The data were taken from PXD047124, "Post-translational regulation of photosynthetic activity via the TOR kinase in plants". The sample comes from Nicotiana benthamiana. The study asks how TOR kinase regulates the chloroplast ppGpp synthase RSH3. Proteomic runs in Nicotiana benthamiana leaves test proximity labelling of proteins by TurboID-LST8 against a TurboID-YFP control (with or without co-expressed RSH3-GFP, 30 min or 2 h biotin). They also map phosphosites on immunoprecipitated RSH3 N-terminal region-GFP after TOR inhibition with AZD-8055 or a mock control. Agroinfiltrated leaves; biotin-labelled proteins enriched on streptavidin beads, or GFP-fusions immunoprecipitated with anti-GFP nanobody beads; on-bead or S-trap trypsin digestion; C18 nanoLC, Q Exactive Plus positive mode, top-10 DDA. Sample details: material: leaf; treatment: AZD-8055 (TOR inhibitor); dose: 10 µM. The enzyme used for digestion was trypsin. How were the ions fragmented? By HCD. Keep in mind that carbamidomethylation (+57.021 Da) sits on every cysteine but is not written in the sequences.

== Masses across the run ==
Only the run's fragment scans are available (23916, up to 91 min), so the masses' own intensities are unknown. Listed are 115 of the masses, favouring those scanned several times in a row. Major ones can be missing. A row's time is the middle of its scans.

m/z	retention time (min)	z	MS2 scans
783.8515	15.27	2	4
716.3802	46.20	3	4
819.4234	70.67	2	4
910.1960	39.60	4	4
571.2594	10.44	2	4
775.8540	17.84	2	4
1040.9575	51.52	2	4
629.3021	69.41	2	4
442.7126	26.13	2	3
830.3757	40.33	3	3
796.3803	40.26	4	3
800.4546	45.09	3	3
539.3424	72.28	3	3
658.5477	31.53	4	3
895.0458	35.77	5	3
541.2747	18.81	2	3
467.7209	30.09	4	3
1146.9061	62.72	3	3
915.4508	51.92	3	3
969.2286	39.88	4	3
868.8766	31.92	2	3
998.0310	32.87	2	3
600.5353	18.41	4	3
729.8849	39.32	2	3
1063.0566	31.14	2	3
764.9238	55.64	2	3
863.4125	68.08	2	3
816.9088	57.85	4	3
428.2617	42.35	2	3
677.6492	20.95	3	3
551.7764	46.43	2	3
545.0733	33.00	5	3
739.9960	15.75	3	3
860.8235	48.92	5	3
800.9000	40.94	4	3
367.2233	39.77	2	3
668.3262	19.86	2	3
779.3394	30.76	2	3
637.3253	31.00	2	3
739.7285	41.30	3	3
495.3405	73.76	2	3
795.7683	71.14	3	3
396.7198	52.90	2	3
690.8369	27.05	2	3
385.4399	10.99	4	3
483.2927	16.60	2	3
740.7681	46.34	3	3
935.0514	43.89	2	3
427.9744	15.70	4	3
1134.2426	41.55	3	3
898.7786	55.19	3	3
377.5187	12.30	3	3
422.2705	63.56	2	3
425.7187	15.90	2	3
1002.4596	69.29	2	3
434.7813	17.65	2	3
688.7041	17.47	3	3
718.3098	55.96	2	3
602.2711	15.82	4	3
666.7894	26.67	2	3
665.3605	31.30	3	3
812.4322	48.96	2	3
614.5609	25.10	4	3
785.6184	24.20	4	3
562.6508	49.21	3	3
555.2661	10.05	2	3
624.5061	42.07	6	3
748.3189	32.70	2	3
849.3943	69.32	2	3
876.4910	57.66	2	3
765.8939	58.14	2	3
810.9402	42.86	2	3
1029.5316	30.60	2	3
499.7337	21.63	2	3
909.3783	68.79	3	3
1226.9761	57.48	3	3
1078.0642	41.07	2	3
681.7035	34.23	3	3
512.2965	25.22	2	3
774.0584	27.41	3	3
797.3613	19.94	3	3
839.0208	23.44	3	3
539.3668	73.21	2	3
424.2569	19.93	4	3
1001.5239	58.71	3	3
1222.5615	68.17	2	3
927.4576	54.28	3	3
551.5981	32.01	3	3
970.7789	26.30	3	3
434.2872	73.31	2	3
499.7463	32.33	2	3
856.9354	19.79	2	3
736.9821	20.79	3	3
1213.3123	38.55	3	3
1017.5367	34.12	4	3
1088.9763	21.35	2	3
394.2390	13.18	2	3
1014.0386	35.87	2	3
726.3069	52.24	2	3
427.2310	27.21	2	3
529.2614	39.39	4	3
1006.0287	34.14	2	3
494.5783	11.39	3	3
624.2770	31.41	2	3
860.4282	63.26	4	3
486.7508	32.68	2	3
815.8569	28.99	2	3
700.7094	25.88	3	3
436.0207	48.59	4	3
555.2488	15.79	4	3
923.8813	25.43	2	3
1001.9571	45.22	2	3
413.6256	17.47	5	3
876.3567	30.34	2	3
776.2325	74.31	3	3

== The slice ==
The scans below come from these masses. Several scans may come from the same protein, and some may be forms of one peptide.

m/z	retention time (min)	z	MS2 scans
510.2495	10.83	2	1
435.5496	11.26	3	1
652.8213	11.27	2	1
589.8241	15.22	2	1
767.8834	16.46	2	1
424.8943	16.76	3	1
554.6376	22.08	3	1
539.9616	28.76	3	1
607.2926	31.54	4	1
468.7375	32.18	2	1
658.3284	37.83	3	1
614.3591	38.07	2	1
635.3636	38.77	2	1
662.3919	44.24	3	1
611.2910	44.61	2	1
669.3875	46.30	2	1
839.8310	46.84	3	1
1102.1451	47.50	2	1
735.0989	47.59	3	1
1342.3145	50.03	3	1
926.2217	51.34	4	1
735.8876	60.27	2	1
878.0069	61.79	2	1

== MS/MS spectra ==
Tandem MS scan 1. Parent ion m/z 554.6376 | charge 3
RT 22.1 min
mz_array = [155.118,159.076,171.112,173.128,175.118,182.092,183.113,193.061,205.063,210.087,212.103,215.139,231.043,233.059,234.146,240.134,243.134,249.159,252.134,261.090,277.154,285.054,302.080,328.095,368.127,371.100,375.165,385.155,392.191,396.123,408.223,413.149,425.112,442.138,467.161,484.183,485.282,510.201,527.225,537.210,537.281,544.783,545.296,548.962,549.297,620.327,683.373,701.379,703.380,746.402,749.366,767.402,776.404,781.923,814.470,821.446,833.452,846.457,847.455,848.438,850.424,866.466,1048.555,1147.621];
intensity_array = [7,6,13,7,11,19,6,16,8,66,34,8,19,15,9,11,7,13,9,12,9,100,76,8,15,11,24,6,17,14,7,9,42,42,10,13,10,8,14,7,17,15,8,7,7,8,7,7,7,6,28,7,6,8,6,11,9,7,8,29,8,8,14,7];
Fragment annotation: y2 (234.146) | b2-H2O (240.134) | prec-NH3+++ (548.962) | prec-NH3+++ M+1 (549.297) | y5 (620.327) | b7-H2O (683.373) | b7 (701.379) | y6 (749.366) | y14++ (767.402) | b8 (814.470) | y7 (848.438) | y9 (1048.555) | y10 (1147.621)
Proposed peptide: KEGSIVSLVEKEESK
ID confidence: probable, 90%

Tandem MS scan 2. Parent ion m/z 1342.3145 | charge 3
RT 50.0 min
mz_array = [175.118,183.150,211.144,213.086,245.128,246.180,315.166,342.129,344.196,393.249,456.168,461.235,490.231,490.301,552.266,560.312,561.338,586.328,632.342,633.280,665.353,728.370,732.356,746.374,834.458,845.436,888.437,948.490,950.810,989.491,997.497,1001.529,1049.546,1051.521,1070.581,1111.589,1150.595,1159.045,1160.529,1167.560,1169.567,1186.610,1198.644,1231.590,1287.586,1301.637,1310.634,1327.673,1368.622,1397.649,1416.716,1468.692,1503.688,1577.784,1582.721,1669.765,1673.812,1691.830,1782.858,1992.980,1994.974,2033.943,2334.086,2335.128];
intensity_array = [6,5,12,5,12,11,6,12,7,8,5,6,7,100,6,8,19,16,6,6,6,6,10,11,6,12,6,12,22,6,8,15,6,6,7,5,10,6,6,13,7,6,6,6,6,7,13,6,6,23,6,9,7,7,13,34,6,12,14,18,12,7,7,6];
Fragment annotation: internal IP-CO (183.150) | internal IP (211.144) | internal PD (213.086) | internal PF (245.128) | y2 (246.180) | internal ISN (315.166) | internal PDE (342.129) | internal PFV (344.196) | y3 (393.249) | y4 (490.301) | internal PDEPI (552.266) | y5 (561.338) | internal PDEPII (665.353) | b7-H2O (728.370) | b7 (746.374) | y7 (834.458) | b8 (845.436) | y8 (948.490) | b10 (1001.529) | y9 (1049.546) | y10 (1150.595) | y21-NH3++ (1159.045) | y21++ (1167.560) | b12-NH3 (1169.567) | b12 (1186.610) | b13 (1301.637) | y11 (1310.634) | y12 (1397.649) | y13 (1468.692) | y27-H2O++ (1503.688) | b15 (1577.784) | y14 (1582.721) | y15 (1669.765) | b16-H2O (1673.812) | b16 (1691.830) | y16 (1782.858) | y18 (1992.980) | y21 (2334.086)
Proposed peptide: GDIPTYVVGVNADLYNPDEPIISNASCTTNCLAPFVK
ID confidence: confident, 99%

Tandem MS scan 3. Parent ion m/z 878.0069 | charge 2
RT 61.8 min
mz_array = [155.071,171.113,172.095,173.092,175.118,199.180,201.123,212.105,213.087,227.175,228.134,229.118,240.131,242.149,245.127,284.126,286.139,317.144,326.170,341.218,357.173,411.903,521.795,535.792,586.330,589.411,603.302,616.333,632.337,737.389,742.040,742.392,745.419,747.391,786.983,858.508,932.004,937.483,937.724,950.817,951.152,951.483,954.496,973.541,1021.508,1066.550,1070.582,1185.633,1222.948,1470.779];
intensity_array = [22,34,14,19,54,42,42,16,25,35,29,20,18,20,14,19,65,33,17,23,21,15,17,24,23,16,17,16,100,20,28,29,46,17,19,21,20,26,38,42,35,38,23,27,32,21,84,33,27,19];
Fragment annotation: none
Proposed peptide: unidentified

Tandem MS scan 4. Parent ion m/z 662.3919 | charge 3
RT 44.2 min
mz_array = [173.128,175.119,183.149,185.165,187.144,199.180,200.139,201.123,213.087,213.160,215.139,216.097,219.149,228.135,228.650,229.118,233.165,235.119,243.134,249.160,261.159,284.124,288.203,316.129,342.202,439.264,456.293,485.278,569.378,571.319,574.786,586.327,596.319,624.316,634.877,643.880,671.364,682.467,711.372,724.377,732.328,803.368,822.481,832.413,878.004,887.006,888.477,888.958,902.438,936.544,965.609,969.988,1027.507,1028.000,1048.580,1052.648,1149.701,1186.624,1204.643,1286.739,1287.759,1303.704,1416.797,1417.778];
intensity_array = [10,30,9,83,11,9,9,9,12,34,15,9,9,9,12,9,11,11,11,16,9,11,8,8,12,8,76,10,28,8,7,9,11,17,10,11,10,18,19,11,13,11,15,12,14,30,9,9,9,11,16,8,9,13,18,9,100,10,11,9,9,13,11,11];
Fragment annotation: y1 (175.119) | a2 (185.165) | internal VE-CO (201.123) | b2 (213.160) | internal EL-CO (215.139) | y4++ (228.650) | internal VE (229.118) | internal HP (235.119) | internal EL (243.134) | y2 (288.203) | b3 (342.202) | y4-NH3 (439.264) | y4 (456.293) | y5 (569.378) | y12-H2O++ (634.877) | y12++ (643.880) | y6 (682.467) | y15++ (822.481) | y16-H2O++ (878.004) | y16++ (887.006) | y17++ (936.544) | y9 (965.609) | y10 (1052.648) | y11 (1149.701) | b11-H2O (1186.624) | b11 (1204.643) | y12 (1286.739) | b12 (1303.704) | b13 (1416.797) | y13 (1417.778)
Proposed peptide: LVELLMHPSPSVLIPALR
ID confidence: confident, 99%

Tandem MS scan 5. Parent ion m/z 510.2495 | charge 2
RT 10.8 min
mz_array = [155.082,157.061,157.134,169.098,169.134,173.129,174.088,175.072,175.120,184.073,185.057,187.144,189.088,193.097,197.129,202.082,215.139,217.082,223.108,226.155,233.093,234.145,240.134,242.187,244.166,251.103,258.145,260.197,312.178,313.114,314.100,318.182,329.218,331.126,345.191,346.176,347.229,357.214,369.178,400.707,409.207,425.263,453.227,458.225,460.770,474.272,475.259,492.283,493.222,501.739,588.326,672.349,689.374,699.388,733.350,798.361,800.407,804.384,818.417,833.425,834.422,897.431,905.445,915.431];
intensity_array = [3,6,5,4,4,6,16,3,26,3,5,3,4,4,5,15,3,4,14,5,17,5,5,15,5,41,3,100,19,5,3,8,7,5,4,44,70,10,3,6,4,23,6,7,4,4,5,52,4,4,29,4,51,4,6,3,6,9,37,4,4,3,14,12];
Fragment annotation: a2 (174.088) | y1 (175.120) | b2-H2O (184.073) | b2-NH3 (185.057) | b2 (202.082) | y2 (312.178) | b3-H2O (313.114) | b3-NH3 (314.100) | b3 (331.126) | y5++ (345.191) | y6-H2O++ (400.707) | y3 (425.263) | y7++ (453.227) | prec-NH3++ (501.739) | y4 (588.326) | y5-NH3 (672.349) | y5 (689.374) | y6-H2O (800.407) | y6 (818.417) | y7 (905.445)
Proposed peptide: NSETYLHR
ID confidence: confident, 99%

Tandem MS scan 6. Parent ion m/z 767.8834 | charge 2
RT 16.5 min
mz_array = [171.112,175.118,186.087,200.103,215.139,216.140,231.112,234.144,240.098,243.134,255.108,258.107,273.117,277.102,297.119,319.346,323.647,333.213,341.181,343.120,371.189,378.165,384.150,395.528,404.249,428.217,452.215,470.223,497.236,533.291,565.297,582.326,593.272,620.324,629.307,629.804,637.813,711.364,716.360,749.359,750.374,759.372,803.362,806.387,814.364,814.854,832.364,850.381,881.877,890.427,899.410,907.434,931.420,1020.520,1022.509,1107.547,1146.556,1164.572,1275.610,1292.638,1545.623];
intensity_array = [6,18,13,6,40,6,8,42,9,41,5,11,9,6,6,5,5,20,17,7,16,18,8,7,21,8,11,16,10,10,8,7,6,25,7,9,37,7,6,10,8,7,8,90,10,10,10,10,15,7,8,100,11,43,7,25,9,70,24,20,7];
Fragment annotation: internal AV (171.112) | internal QG (186.087) | a2 (215.139) | a2 M+1 (216.140) | y2 (234.144) | internal EQ-H2O (240.098) | b2 (243.134) | internal QGS-H2O (255.108) | internal EQ (258.107) | internal QGS (273.117) | y3 (333.213) | b3 (371.189) | y4 (404.249) | b4 (428.217) | b5-H2O (497.236) | y5 (533.291) | y6 (620.324) | y13-H2O++ (637.813) | b7-H2O (711.364) | y7 (749.359) | prec-NH3++ (759.372) | y8 (806.387) | y9 (907.434) | y10 (1020.520) | y11 (1107.547) | y12-H2O (1146.556) | y12 (1164.572) | y13-NH3 (1275.610) | y13 (1292.638)
Proposed peptide: LEQGSLTGESEAVSK
ID confidence: confident, 99%

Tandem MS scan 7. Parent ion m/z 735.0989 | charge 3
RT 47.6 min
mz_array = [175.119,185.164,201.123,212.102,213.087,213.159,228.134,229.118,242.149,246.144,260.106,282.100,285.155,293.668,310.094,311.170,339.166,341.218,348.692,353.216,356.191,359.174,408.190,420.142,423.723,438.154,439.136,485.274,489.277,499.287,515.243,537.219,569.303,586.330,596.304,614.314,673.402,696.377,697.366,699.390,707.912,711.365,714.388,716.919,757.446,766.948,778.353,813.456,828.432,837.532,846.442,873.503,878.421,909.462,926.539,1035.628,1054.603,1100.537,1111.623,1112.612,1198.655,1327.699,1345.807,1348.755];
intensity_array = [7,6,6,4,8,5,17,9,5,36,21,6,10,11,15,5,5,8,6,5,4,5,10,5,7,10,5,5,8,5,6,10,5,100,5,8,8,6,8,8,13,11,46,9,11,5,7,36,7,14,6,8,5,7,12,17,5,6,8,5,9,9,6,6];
Fragment annotation: b2 (228.134) | y2-NH3 (229.118) | internal GIA (242.149) | y2 (246.144) | b3 (285.155) | internal PNV (311.170) | internal NGIA (356.191) | internal PTPNVS (596.304) | b13++ (673.402) | b14-H2O++ (707.912) | b14++ (716.919) | b15-H2O++ (757.446) | b8 (837.532) | b17++ (873.503) | b10 (1035.628) | b13 (1345.807) | y13-H2O (1348.755)
Proposed peptide: LNGIALRVPTPNVSVVDLVVQ
ID confidence: probable, 90%

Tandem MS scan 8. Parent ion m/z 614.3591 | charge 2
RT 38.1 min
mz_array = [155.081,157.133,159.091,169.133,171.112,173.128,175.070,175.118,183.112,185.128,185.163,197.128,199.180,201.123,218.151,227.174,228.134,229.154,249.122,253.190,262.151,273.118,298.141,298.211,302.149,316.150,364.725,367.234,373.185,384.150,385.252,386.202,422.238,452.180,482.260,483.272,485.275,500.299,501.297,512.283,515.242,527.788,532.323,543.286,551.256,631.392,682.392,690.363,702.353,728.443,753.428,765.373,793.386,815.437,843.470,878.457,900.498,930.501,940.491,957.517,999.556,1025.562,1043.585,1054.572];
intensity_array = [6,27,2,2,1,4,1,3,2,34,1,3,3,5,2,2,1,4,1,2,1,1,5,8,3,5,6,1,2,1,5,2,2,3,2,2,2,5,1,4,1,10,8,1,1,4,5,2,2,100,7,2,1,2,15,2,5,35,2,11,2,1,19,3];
Fragment annotation: a2 (157.133) | internal PV-CO (169.133) | internal LS-CO (173.128) | internal LS-H2O (183.112) | b2 (185.128) | internal PV (197.128) | internal LL-CO (199.180) | internal LS (201.123) | internal LL (227.174) | y2 (229.154) | internal LSD-H2O (298.141) | b3 (298.211) | internal LSD (316.150) | y6++ (364.725) | b4-H2O (367.234) | y7++ (422.238) | b5-H2O (482.260) | internal PVFR (500.299) | y4 (532.323) | y5 (631.392) | y6 (728.443) | y8 (930.501) | b9 (999.556) | y9 (1043.585)
Proposed peptide: ALLSDPVFRPL
ID confidence: confident, 99%

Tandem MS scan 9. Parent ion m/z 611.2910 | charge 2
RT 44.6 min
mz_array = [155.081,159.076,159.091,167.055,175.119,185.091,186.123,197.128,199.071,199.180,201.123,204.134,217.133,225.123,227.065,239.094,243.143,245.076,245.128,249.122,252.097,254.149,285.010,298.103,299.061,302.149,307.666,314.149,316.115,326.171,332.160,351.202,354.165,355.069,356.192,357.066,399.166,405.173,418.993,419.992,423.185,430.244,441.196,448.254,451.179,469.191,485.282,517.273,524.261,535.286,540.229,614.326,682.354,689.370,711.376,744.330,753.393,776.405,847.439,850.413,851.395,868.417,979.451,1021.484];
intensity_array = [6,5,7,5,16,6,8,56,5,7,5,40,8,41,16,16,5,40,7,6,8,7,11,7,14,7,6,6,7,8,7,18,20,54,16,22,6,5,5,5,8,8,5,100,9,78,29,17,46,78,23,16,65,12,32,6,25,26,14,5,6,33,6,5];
Fragment annotation: internal SP (185.091) | y2-H2O (186.123) | a2 (197.128) | y2 (204.134) | internal PF-CO (217.133) | b2 (225.123) | internal ED-H2O (227.065) | internal ED (245.076) | internal PF (245.128) | internal EDA-H2O (298.103) | internal PFG (302.149) | internal FSP-H2O (314.149) | internal EDA (316.115) | a3 (326.171) | internal FSP (332.160) | y3 (351.202) | b3 (354.165) | y4-H2O (430.244) | a4 (441.196) | y4 (448.254) | b4-H2O (451.179) | b4 (469.191) | y5-H2O (517.273) | y5 (535.286) | b5 (540.229) | y6 (682.354) | y7 (753.393) | y8-H2O (850.413) | y8-NH3 (851.395) | y8 (868.417) | y9-H2O (979.451)
Proposed peptide: [Gln->pyro-Glu]-QLEDAFSPFGK
ID confidence: confident, 99%

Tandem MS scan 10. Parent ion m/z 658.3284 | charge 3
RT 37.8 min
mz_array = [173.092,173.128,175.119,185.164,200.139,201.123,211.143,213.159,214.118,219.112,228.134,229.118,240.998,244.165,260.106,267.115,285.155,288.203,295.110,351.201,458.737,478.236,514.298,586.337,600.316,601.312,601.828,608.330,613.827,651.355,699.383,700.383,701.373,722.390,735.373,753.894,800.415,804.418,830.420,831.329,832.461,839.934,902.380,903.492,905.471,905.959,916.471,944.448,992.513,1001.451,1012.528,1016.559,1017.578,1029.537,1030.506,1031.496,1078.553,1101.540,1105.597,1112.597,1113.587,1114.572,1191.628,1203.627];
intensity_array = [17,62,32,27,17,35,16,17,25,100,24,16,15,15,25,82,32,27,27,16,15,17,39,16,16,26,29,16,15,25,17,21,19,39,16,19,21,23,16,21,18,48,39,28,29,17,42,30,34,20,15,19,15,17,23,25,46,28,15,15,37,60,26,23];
Fragment annotation: a2 (267.115) | b2 (295.110) | y3 (351.201) | y5 (608.330) | y12-H2O++ (701.373) | y6 (722.390) | y13++ (753.894) | y14++ (804.418) | y15++ (839.934) | y16++ (905.471) | y9 (1078.553) | y10 (1191.628)
Proposed peptide: YMATSDLLNELNKEGFK
ID confidence: confident, 99%

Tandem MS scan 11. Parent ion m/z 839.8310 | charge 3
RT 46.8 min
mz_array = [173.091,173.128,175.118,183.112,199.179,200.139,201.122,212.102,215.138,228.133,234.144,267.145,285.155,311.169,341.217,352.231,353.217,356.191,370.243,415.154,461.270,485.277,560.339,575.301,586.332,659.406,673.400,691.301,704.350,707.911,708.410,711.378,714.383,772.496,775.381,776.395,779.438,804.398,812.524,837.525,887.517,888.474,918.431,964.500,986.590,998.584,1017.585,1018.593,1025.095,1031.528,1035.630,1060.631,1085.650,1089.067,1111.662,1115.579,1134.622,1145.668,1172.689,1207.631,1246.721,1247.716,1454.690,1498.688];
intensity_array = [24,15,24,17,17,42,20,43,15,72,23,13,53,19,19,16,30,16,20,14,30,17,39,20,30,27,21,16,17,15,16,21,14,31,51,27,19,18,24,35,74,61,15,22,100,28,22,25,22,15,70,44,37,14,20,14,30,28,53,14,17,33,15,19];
Compared with scan 7, the neutral mass is about 314.20 Da heavier. Shared peaks include scan 7's b2, b3, b8, b10 and b13++. Shifted by that mass: scan 7's y2 to 560.339 (y5 here).
Fragment annotation: a2 (200.139) | internal PN (212.102) | b2 (228.133) | y2 (234.144) | b3-H2O (267.145) | b3 (285.155) | internal PNV (311.169) | internal NGIA (356.191) | y4 (461.270) | y9-NH3++ (485.277) | y5 (560.339) | y6 (659.406) | b13++ (673.400) | b14-H2O++ (707.911) | b14-NH3++ (708.410) | y7 (772.496) | b8 (837.525) | y8 (887.517) | y9 (986.590) | b10-NH3 (1018.593) | y19++ (1025.095) | b10 (1035.630) | y20++ (1060.631) | y10 (1085.650) | y22++ (1145.668) | y11 (1172.689) | b12 (1246.721)
Proposed peptide: LNGIALRVPTPNVSVVDLVVQVSK
ID confidence: confident, 99%

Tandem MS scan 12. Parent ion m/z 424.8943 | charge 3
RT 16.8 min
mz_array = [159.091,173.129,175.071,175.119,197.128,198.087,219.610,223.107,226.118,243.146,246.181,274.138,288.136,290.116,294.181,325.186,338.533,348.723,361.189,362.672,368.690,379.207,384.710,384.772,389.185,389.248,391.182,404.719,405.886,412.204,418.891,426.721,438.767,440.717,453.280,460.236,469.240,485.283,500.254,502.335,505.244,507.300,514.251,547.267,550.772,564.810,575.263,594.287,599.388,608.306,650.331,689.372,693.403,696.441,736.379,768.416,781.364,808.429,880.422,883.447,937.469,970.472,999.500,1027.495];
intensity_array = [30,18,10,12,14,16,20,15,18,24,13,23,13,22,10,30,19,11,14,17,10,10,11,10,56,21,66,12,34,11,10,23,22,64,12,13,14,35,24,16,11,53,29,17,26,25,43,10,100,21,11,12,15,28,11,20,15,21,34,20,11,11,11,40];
Fragment annotation: y3++ (197.128) | y2 (246.181) | y8+++ (338.533) | b7++ (391.182) | y10+++ (405.886) | prec-H2O+++ (418.891) | y7++ (438.767) | b8++ (440.717) | b9-H2O++ (505.244) | y8++ (507.300) | b9++ (514.251) | y9++ (564.810) | b7 (781.364) | b8 (880.422) | a9 (999.500) | b9 (1027.495)
Proposed peptide: GSDHLRDVFVK
ID confidence: confident, 99%

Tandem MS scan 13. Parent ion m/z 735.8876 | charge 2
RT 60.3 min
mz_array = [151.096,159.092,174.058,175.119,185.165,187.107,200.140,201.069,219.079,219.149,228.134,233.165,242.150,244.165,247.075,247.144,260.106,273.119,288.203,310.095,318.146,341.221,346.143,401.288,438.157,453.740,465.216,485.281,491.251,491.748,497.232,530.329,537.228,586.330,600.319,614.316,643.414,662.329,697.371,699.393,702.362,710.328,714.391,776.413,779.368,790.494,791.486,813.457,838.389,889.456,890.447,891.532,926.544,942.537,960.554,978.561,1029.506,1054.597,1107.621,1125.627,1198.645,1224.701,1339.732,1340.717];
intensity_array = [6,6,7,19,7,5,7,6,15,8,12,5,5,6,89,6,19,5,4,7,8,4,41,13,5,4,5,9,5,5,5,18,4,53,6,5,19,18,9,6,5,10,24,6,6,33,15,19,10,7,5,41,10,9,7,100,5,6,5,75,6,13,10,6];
Fragment annotation: y1 (175.119) | a2 (219.079) | internal VF-CO (219.149) | b2 (247.075) | internal VF (247.144) | y2 (288.203) | a3 (318.146) | b3 (346.143) | y3 (401.288) | internal TFIE (491.251) | y4 (530.329) | y5 (643.414) | y7 (891.532) | y8-H2O (960.554) | y8 (978.561) | y9-H2O (1107.621) | y9 (1125.627) | y10 (1224.701) | y11 (1339.732)
Proposed peptide: MDVFSTFIELLR
ID confidence: confident, 99%

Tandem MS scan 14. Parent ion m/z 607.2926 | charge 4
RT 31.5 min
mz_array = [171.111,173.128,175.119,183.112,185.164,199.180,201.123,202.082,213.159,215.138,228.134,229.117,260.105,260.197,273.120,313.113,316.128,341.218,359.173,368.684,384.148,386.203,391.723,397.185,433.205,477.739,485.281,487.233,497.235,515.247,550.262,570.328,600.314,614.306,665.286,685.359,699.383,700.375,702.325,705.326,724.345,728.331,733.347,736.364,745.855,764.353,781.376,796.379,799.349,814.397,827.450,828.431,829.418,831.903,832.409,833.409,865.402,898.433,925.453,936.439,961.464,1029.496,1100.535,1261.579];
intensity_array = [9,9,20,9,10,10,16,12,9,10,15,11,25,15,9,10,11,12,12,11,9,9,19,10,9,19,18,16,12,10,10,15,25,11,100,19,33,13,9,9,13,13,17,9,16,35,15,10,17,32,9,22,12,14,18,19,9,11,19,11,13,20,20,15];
Fragment annotation: y2 (260.197) | b7++ (433.205) | b4 (550.262) | y4 (570.328) | b5 (665.286) | y5 (685.359) | b13-H2O++ (724.345) | b13++ (733.347) | a6 (736.364) | y12++ (745.855) | b6 (764.353) | y13++ (781.376) | y6-H2O (796.379) | y6 (814.397) | y14++ (831.903) | y14++ M+1 (832.409) | b7 (865.402) | b8 (936.439) | y7 (961.464) | y10 (1261.579)
Proposed peptide: YRTEDVTATKGNEFEDYFLK
ID confidence: confident, 99%

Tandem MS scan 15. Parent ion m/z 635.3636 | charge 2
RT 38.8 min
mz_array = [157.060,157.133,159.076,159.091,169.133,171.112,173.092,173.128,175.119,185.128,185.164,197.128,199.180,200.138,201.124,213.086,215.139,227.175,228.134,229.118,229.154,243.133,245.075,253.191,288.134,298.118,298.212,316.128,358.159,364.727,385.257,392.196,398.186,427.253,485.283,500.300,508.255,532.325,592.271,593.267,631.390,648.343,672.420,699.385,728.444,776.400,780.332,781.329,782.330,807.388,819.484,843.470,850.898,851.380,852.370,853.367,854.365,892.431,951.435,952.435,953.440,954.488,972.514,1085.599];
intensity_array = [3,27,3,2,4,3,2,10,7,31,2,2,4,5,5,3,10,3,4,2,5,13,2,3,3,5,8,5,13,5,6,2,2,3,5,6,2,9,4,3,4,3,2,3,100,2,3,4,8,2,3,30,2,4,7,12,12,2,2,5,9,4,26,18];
Fragment annotation: a2 (157.133) | internal PV-CO (169.133) | b2 (185.128) | internal PV (197.128) | internal LL-CO (199.180) | internal DP (213.086) | internal LE-CO (215.139) | internal LL (227.175) | y2 (229.154) | internal LE (243.133) | internal ED (245.075) | b3 (298.212) | internal LED (358.159) | y6++ (364.727) | y3 (385.257) | b4 (427.253) | internal PVFR (500.300) | y4 (532.325) | y5 (631.390) | y6 (728.444) | y7 (843.470) | y8 (972.514) | y9 (1085.599)
Proposed peptide: ALLEDPVFRPL
ID confidence: confident, 99%

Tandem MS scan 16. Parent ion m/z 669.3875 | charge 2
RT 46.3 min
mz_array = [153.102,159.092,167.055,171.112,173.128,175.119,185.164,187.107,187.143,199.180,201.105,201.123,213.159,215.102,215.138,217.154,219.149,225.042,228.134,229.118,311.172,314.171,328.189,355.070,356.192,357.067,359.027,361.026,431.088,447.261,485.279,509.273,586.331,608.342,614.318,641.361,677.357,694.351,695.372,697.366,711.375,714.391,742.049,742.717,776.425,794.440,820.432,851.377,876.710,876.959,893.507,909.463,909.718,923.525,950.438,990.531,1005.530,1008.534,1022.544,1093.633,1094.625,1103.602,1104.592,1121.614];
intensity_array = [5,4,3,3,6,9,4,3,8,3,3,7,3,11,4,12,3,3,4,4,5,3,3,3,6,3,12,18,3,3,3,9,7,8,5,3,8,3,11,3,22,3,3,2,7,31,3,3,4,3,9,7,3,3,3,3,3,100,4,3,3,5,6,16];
Fragment annotation: internal LV-CO (185.164) | internal VS (187.107) | internal DL-CO (201.123) | internal LV (213.159) | internal VD (215.102) | y2 (217.154) | internal DL (229.118) | internal PNV (311.172) | internal VVD (314.171) | internal VDL (328.189) | b5 (509.273) | b6 (608.342) | b7-H2O (677.357) | b7 (695.372) | b8-H2O (776.425) | b8 (794.440) | b9 (893.507) | b10-H2O (990.531) | b10 (1008.534) | b11-H2O (1103.602) | b11-NH3 (1104.592) | b11 (1121.614)
Proposed peptide: VPTPNVSVVDLVV
ID confidence: confident, 98%

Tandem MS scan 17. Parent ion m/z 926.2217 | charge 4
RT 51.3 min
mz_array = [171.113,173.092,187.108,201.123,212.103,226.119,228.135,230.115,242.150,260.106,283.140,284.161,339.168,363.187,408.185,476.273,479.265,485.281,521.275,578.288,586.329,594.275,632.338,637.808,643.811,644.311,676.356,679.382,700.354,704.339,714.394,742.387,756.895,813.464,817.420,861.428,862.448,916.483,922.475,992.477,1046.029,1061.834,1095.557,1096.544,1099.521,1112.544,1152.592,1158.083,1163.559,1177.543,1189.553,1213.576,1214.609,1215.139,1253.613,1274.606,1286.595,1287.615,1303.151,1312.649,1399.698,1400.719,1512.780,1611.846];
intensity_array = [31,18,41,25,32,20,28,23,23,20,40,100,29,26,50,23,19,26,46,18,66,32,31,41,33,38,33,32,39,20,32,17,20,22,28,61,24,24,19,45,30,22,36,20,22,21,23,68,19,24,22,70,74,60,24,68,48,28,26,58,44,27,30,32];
Fragment annotation: y3-H2O++ (173.092) | internal PNA (283.140) | y3 (363.187) | y4 (476.273) | b10++ (594.275) | y12++ (637.808) | b11++ (643.811) | b11++ M+1 (644.311) | y6 (676.356) | b12++ (700.354) | b13++ (756.895) | y8 (861.428) | y9 (992.477) | y19++ (1046.029) | y20++ (1095.557) | b20++ (1158.083) | y11 (1177.543) | y12 (1274.606) | b11 (1286.595) | b12 (1399.698) | b13 (1512.780) | b14 (1611.846)
Proposed peptide: MLNEDELRDAVLLVFANKQDLPNAMNAAEITDK
ID confidence: probable, 90%

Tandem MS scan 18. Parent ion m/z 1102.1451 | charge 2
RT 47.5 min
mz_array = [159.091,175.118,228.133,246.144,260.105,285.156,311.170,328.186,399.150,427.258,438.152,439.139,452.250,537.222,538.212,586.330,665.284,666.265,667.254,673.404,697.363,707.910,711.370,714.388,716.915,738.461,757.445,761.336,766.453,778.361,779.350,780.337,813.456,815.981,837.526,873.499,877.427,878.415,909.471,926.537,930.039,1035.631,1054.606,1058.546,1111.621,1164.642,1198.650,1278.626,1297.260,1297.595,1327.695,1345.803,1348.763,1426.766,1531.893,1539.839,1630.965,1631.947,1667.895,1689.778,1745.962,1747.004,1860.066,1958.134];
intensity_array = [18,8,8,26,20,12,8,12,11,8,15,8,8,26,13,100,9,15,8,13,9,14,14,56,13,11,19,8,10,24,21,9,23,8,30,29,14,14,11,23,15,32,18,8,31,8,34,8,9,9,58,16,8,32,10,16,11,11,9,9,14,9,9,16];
The same neutral mass as scan 7, in a different charge state and at about the same time. The peaks in common include scan 7's b3, b8, b10, b13, b13++, b14++, b17++ and y2.
Fragment annotation: b2 (228.133) | y2 (246.144) | b3 (285.156) | internal PNV (311.170) | y3-NH3 (328.186) | b5-NH3 (452.250) | b13++ (673.404) | b14-H2O++ (707.910) | b14++ (716.915) | b7 (738.461) | b15-H2O++ (757.445) | b15++ (766.453) | b16++ (815.981) | b8 (837.526) | b17++ (873.499) | b18++ (930.039) | b10 (1035.631) | b13 (1345.803) | b15 (1531.893) | b16 (1630.965) | b19 (1958.134)
Proposed peptide: LNGIALRVPTPNVSVVDLVVQ
ID confidence: confident, 99%

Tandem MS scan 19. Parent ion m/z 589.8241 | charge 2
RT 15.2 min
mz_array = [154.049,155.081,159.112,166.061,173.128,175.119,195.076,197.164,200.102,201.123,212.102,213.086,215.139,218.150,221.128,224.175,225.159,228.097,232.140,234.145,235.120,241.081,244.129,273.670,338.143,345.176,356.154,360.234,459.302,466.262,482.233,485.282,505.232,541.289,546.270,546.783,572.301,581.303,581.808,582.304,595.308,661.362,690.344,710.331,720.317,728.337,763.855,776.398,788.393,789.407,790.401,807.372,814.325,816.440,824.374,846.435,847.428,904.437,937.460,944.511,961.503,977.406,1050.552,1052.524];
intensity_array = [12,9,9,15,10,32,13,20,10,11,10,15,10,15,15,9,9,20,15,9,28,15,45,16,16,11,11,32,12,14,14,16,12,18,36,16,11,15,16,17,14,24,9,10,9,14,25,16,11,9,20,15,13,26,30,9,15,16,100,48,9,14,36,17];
Fragment annotation: y2-NH3 (201.123) | y2 (218.150) | b2-H2O (224.175) | b2-NH3 (225.159) | y4 (466.262) | prec-NH3++ (581.303) | prec-NH3++ M+1 (581.808) | y5 (595.308) | y6 (710.331) | y7 (824.374) | y8 (937.460) | b8 (961.503) | y9 (1050.552)
Proposed peptide: KILNDETFAK
ID confidence: confident, 99%

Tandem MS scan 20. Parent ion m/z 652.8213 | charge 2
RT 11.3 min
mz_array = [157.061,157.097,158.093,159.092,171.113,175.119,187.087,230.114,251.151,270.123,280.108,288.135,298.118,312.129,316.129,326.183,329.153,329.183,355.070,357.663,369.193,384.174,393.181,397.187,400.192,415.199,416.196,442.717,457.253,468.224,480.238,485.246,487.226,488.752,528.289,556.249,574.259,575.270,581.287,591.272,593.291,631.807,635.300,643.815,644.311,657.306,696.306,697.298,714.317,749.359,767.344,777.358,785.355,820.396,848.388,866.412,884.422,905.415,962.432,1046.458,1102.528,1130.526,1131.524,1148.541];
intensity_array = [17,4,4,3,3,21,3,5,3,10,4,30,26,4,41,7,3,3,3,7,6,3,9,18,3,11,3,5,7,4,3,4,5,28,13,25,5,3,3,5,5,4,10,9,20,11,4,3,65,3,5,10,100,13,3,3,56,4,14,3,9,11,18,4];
Fragment annotation: b2 (157.097) | y1-NH3 (158.093) | y1 (175.119) | y3-NH3 (326.183) | y5 (457.253) | b5-NH3 (468.224) | y9-NH3++ (480.238) | b5 (485.246) | y9++ (488.752) | y6 (528.289) | prec-H2O++ (643.815) | prec-NH3++ (644.311) | a7 (749.359) | b7 (777.358) | y8 (820.396) | b8 (848.388) | b9 (905.415) | b10 (962.432) | a12 (1102.528) | b12 (1130.526) | y11-NH3 (1131.524) | y11 (1148.541)
Proposed peptide: GVGDRYEAGGPAR
ID confidence: confident, 99%

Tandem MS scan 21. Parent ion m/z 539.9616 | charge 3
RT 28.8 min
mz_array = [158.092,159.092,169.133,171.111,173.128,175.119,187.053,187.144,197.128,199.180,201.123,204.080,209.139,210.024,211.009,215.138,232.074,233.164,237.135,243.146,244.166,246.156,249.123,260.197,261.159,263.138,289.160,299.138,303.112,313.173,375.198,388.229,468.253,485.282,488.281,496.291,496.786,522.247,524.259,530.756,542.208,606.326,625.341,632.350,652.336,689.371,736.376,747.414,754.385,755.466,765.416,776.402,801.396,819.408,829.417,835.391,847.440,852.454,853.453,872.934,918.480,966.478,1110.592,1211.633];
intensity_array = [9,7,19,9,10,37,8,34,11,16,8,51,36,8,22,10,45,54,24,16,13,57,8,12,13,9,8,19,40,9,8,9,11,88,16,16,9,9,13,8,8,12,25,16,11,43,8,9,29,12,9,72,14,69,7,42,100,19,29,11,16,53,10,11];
Fragment annotation: y1-NH3 (158.092) | y1 (175.119) | a2 (209.139) | b2 (237.135) | y2 (246.156) | y5++ (313.173) | y3 (375.198) | y4 (488.281) | y11++ (606.326) | y5 (625.341) | b7 (652.336) | y6-H2O (736.376) | b8-H2O (747.414) | y6 (754.385) | b8 (765.416) | y7 (853.453) | y10 (1110.592) | y11 (1211.633)
Proposed peptide: HVGITGSLVEHLEAR
ID confidence: confident, 99%

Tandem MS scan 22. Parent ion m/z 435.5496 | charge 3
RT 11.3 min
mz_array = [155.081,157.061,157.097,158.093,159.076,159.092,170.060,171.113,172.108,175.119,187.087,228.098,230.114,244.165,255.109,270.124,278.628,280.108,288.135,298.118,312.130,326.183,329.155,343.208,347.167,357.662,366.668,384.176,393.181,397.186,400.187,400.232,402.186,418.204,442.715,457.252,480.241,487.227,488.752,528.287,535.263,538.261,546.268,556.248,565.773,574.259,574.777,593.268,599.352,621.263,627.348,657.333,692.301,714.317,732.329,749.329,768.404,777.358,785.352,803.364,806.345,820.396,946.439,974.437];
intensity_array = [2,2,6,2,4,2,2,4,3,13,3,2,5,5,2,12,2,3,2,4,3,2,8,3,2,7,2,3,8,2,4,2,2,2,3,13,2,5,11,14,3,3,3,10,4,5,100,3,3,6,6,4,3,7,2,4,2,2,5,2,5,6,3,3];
Same neutral mass as scan 20, in a different charge state and at about the same time. Recurring here: scan 20's b2, b7, y1, y5, y6, y8 and y9++.
Fragment annotation: internal GP (155.081) | b2 (157.097) | y1-NH3 (158.093) | y3++ (172.108) | y1 (175.119) | y3-NH3 (326.183) | internal GDR (329.155) | y3 (343.208) | y4 (400.232) | y8-NH3++ (402.186) | y5 (457.252) | y9-NH3++ (480.241) | y9++ (488.752) | y6 (528.287) | y10++ (546.268) | b12++ (565.773) | y11++ (574.777) | y7 (657.333) | b7 (777.358) | y8-NH3 (803.364) | y8 (820.396)
Proposed peptide: GVGDRYEAGGPAR
ID confidence: confident, 99%

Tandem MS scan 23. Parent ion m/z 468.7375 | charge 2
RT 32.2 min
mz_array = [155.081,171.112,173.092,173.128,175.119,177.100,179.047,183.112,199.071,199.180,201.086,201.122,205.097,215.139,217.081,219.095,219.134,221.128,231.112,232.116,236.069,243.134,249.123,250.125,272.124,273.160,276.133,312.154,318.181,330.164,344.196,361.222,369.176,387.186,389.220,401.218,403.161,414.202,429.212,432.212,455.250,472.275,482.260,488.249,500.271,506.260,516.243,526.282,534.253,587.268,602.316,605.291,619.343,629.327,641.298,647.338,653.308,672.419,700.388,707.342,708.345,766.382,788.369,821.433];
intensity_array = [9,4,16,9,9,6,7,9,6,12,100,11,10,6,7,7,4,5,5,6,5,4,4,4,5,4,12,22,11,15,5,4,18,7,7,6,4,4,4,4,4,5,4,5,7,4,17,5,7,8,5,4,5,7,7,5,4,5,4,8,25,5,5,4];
Fragment annotation: a2 (173.128) | b2-H2O (183.112) | y2-H2O (201.086) | b2 (201.122) | y2 (219.095) | y3-H2O (272.124) | internal GFA (276.133) | b3-H2O (312.154) | internal LGF (318.181) | b3 (330.164) | internal SELG (387.186) | internal LGFA (389.220) | a5 (472.275) | b5-H2O (482.260) | b5 (500.271) | a6 (619.343) | b6-H2O (629.327) | b6 (647.338)
Proposed peptide: LSELGFAEA
ID confidence: confident, 98%

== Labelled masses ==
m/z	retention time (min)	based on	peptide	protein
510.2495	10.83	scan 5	NSETYLHR	RNA helicase (A0A1U7USQ9)
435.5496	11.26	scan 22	GVGDRYEAGGPAR	Glycine-rich RNA-binding protein GRP1A-like isoform X1 (A0A1U7WIA6)
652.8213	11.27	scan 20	GVGDRYEAGGPAR	Glycine-rich RNA-binding protein GRP1A-like isoform X1 (A0A1U7WIA6)
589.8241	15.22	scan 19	KILNDETFAK	D-3-phosphoglycerate dehydrogenase (A0A1U7UZI5)
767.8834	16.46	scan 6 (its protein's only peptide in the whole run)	LEQGSLTGESEAVSK	P-type Ca(2+) transporter (A0A1U7WCA2) (rests on one peptide)
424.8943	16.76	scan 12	GSDHLRDVFVK	L-ascorbate peroxidase 1, cytosolic (A0A1U7XD90)
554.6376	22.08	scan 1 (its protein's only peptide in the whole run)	KEGSIVSLVEKEESK	Zinc finger CCCH domain-containing protein 13-like isoform X1 (A0A1S4BTH2) (rests on one peptide)
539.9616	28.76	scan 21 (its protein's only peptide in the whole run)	HVGITGSLVEHLEAR	Paladin (A0A1U7VBQ5) (rests on one peptide)
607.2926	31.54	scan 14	YRTEDVTATKGNEFEDYFLK	RNA helicase (A0A1U7USQ9)
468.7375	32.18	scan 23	LSELGFAEA	L-ascorbate peroxidase 1, cytosolic (A0A1U7XD90)
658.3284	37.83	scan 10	YMATSDLLNELNKEGFK	Cullin-associated NEDD8-dissociated protein 1 (A0A1U7VL03)
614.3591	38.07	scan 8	ALLSDPVFRPL	L-ascorbate peroxidase 1, cytosolic (A0A1U7XD90)
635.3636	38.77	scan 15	ALLEDPVFRPL	a variant or close relative of L-ascorbate peroxidase 1, cytosolic (A0A1U7XD90)
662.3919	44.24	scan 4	LVELLMHPSPSVLIPALR	Importin subunit alpha (A0A1U7XZ47)
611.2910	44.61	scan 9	[Gln->pyro-Glu]-QLEDAFSPFGK	Glycine-rich RNA-binding protein GRP1A-like isoform X1 (A0A1U7WIA6)
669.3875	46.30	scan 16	VPTPNVSVVDLVV	Glyceraldehyde-3-phosphate dehydrogenase (A0A1U7YMI0) (or a close relative)
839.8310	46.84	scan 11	LNGIALRVPTPNVSVVDLVVQVSK	Glyceraldehyde-3-phosphate dehydrogenase (A0A1U7YMI0)
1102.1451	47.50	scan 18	LNGIALRVPTPNVSVVDLVVQ	Glyceraldehyde-3-phosphate dehydrogenase (A0A1U7YMI0)
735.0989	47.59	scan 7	LNGIALRVPTPNVSVVDLVVQ	Glyceraldehyde-3-phosphate dehydrogenase (A0A1U7YMI0)
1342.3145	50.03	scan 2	GDIPTYVVGVNADLYNPDEPIISNASCTTNCLAPFVK	Glyceraldehyde-3-phosphate dehydrogenase (A0A1U7YMI0)
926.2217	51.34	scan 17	MLNEDELRDAVLLVFANKQDLPNAMNAAEITDK	ADP-ribosylation factor (A0A1U7VB63)
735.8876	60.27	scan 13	MDVFSTFIELLR	Cullin-associated NEDD8-dissociated protein 1 (A0A1U7VL03)
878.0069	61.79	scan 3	unassigned	-

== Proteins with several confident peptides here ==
- Scans 2, 7, 11, 16 and 18: 4 peptides of Glyceraldehyde-3-phosphate dehydrogenase (LOC104246338, A0A1U7YMI0, Nicotiana sylvestris). These scans cover residues 192-228 and 293-316 of its 401 residues. 1 of the peptides could also come from a close relative.
- Scans 5 and 14: 2 peptides of RNA helicase (LOC104210135, A0A1U7USQ9, Nicotiana sylvestris). These scans cover residues 119-138 and 447-454 of its 504 residues.
- Scans 8, 12, 15 and 23: 4 peptides of L-ascorbate peroxidase 1, cytosolic (LOC104232845, A0A1U7XD90, Nicotiana sylvestris) or of its close relatives.
- Scans 9, 20 and 22: 2 peptides of Glycine-rich RNA-binding protein GRP1A-like isoform X1 (LOC104227768, A0A1U7WIA6, Nicotiana sylvestris). These scans cover residues 23-33 and 236-248 of its 275 residues.
- Scans 10 and 13: 2 peptides of Cullin-associated NEDD8-dissociated protein 1 (LOC104214531, A0A1U7VL03, Nicotiana sylvestris). These scans cover residues 22-38 and 388-399 of its 1218 residues.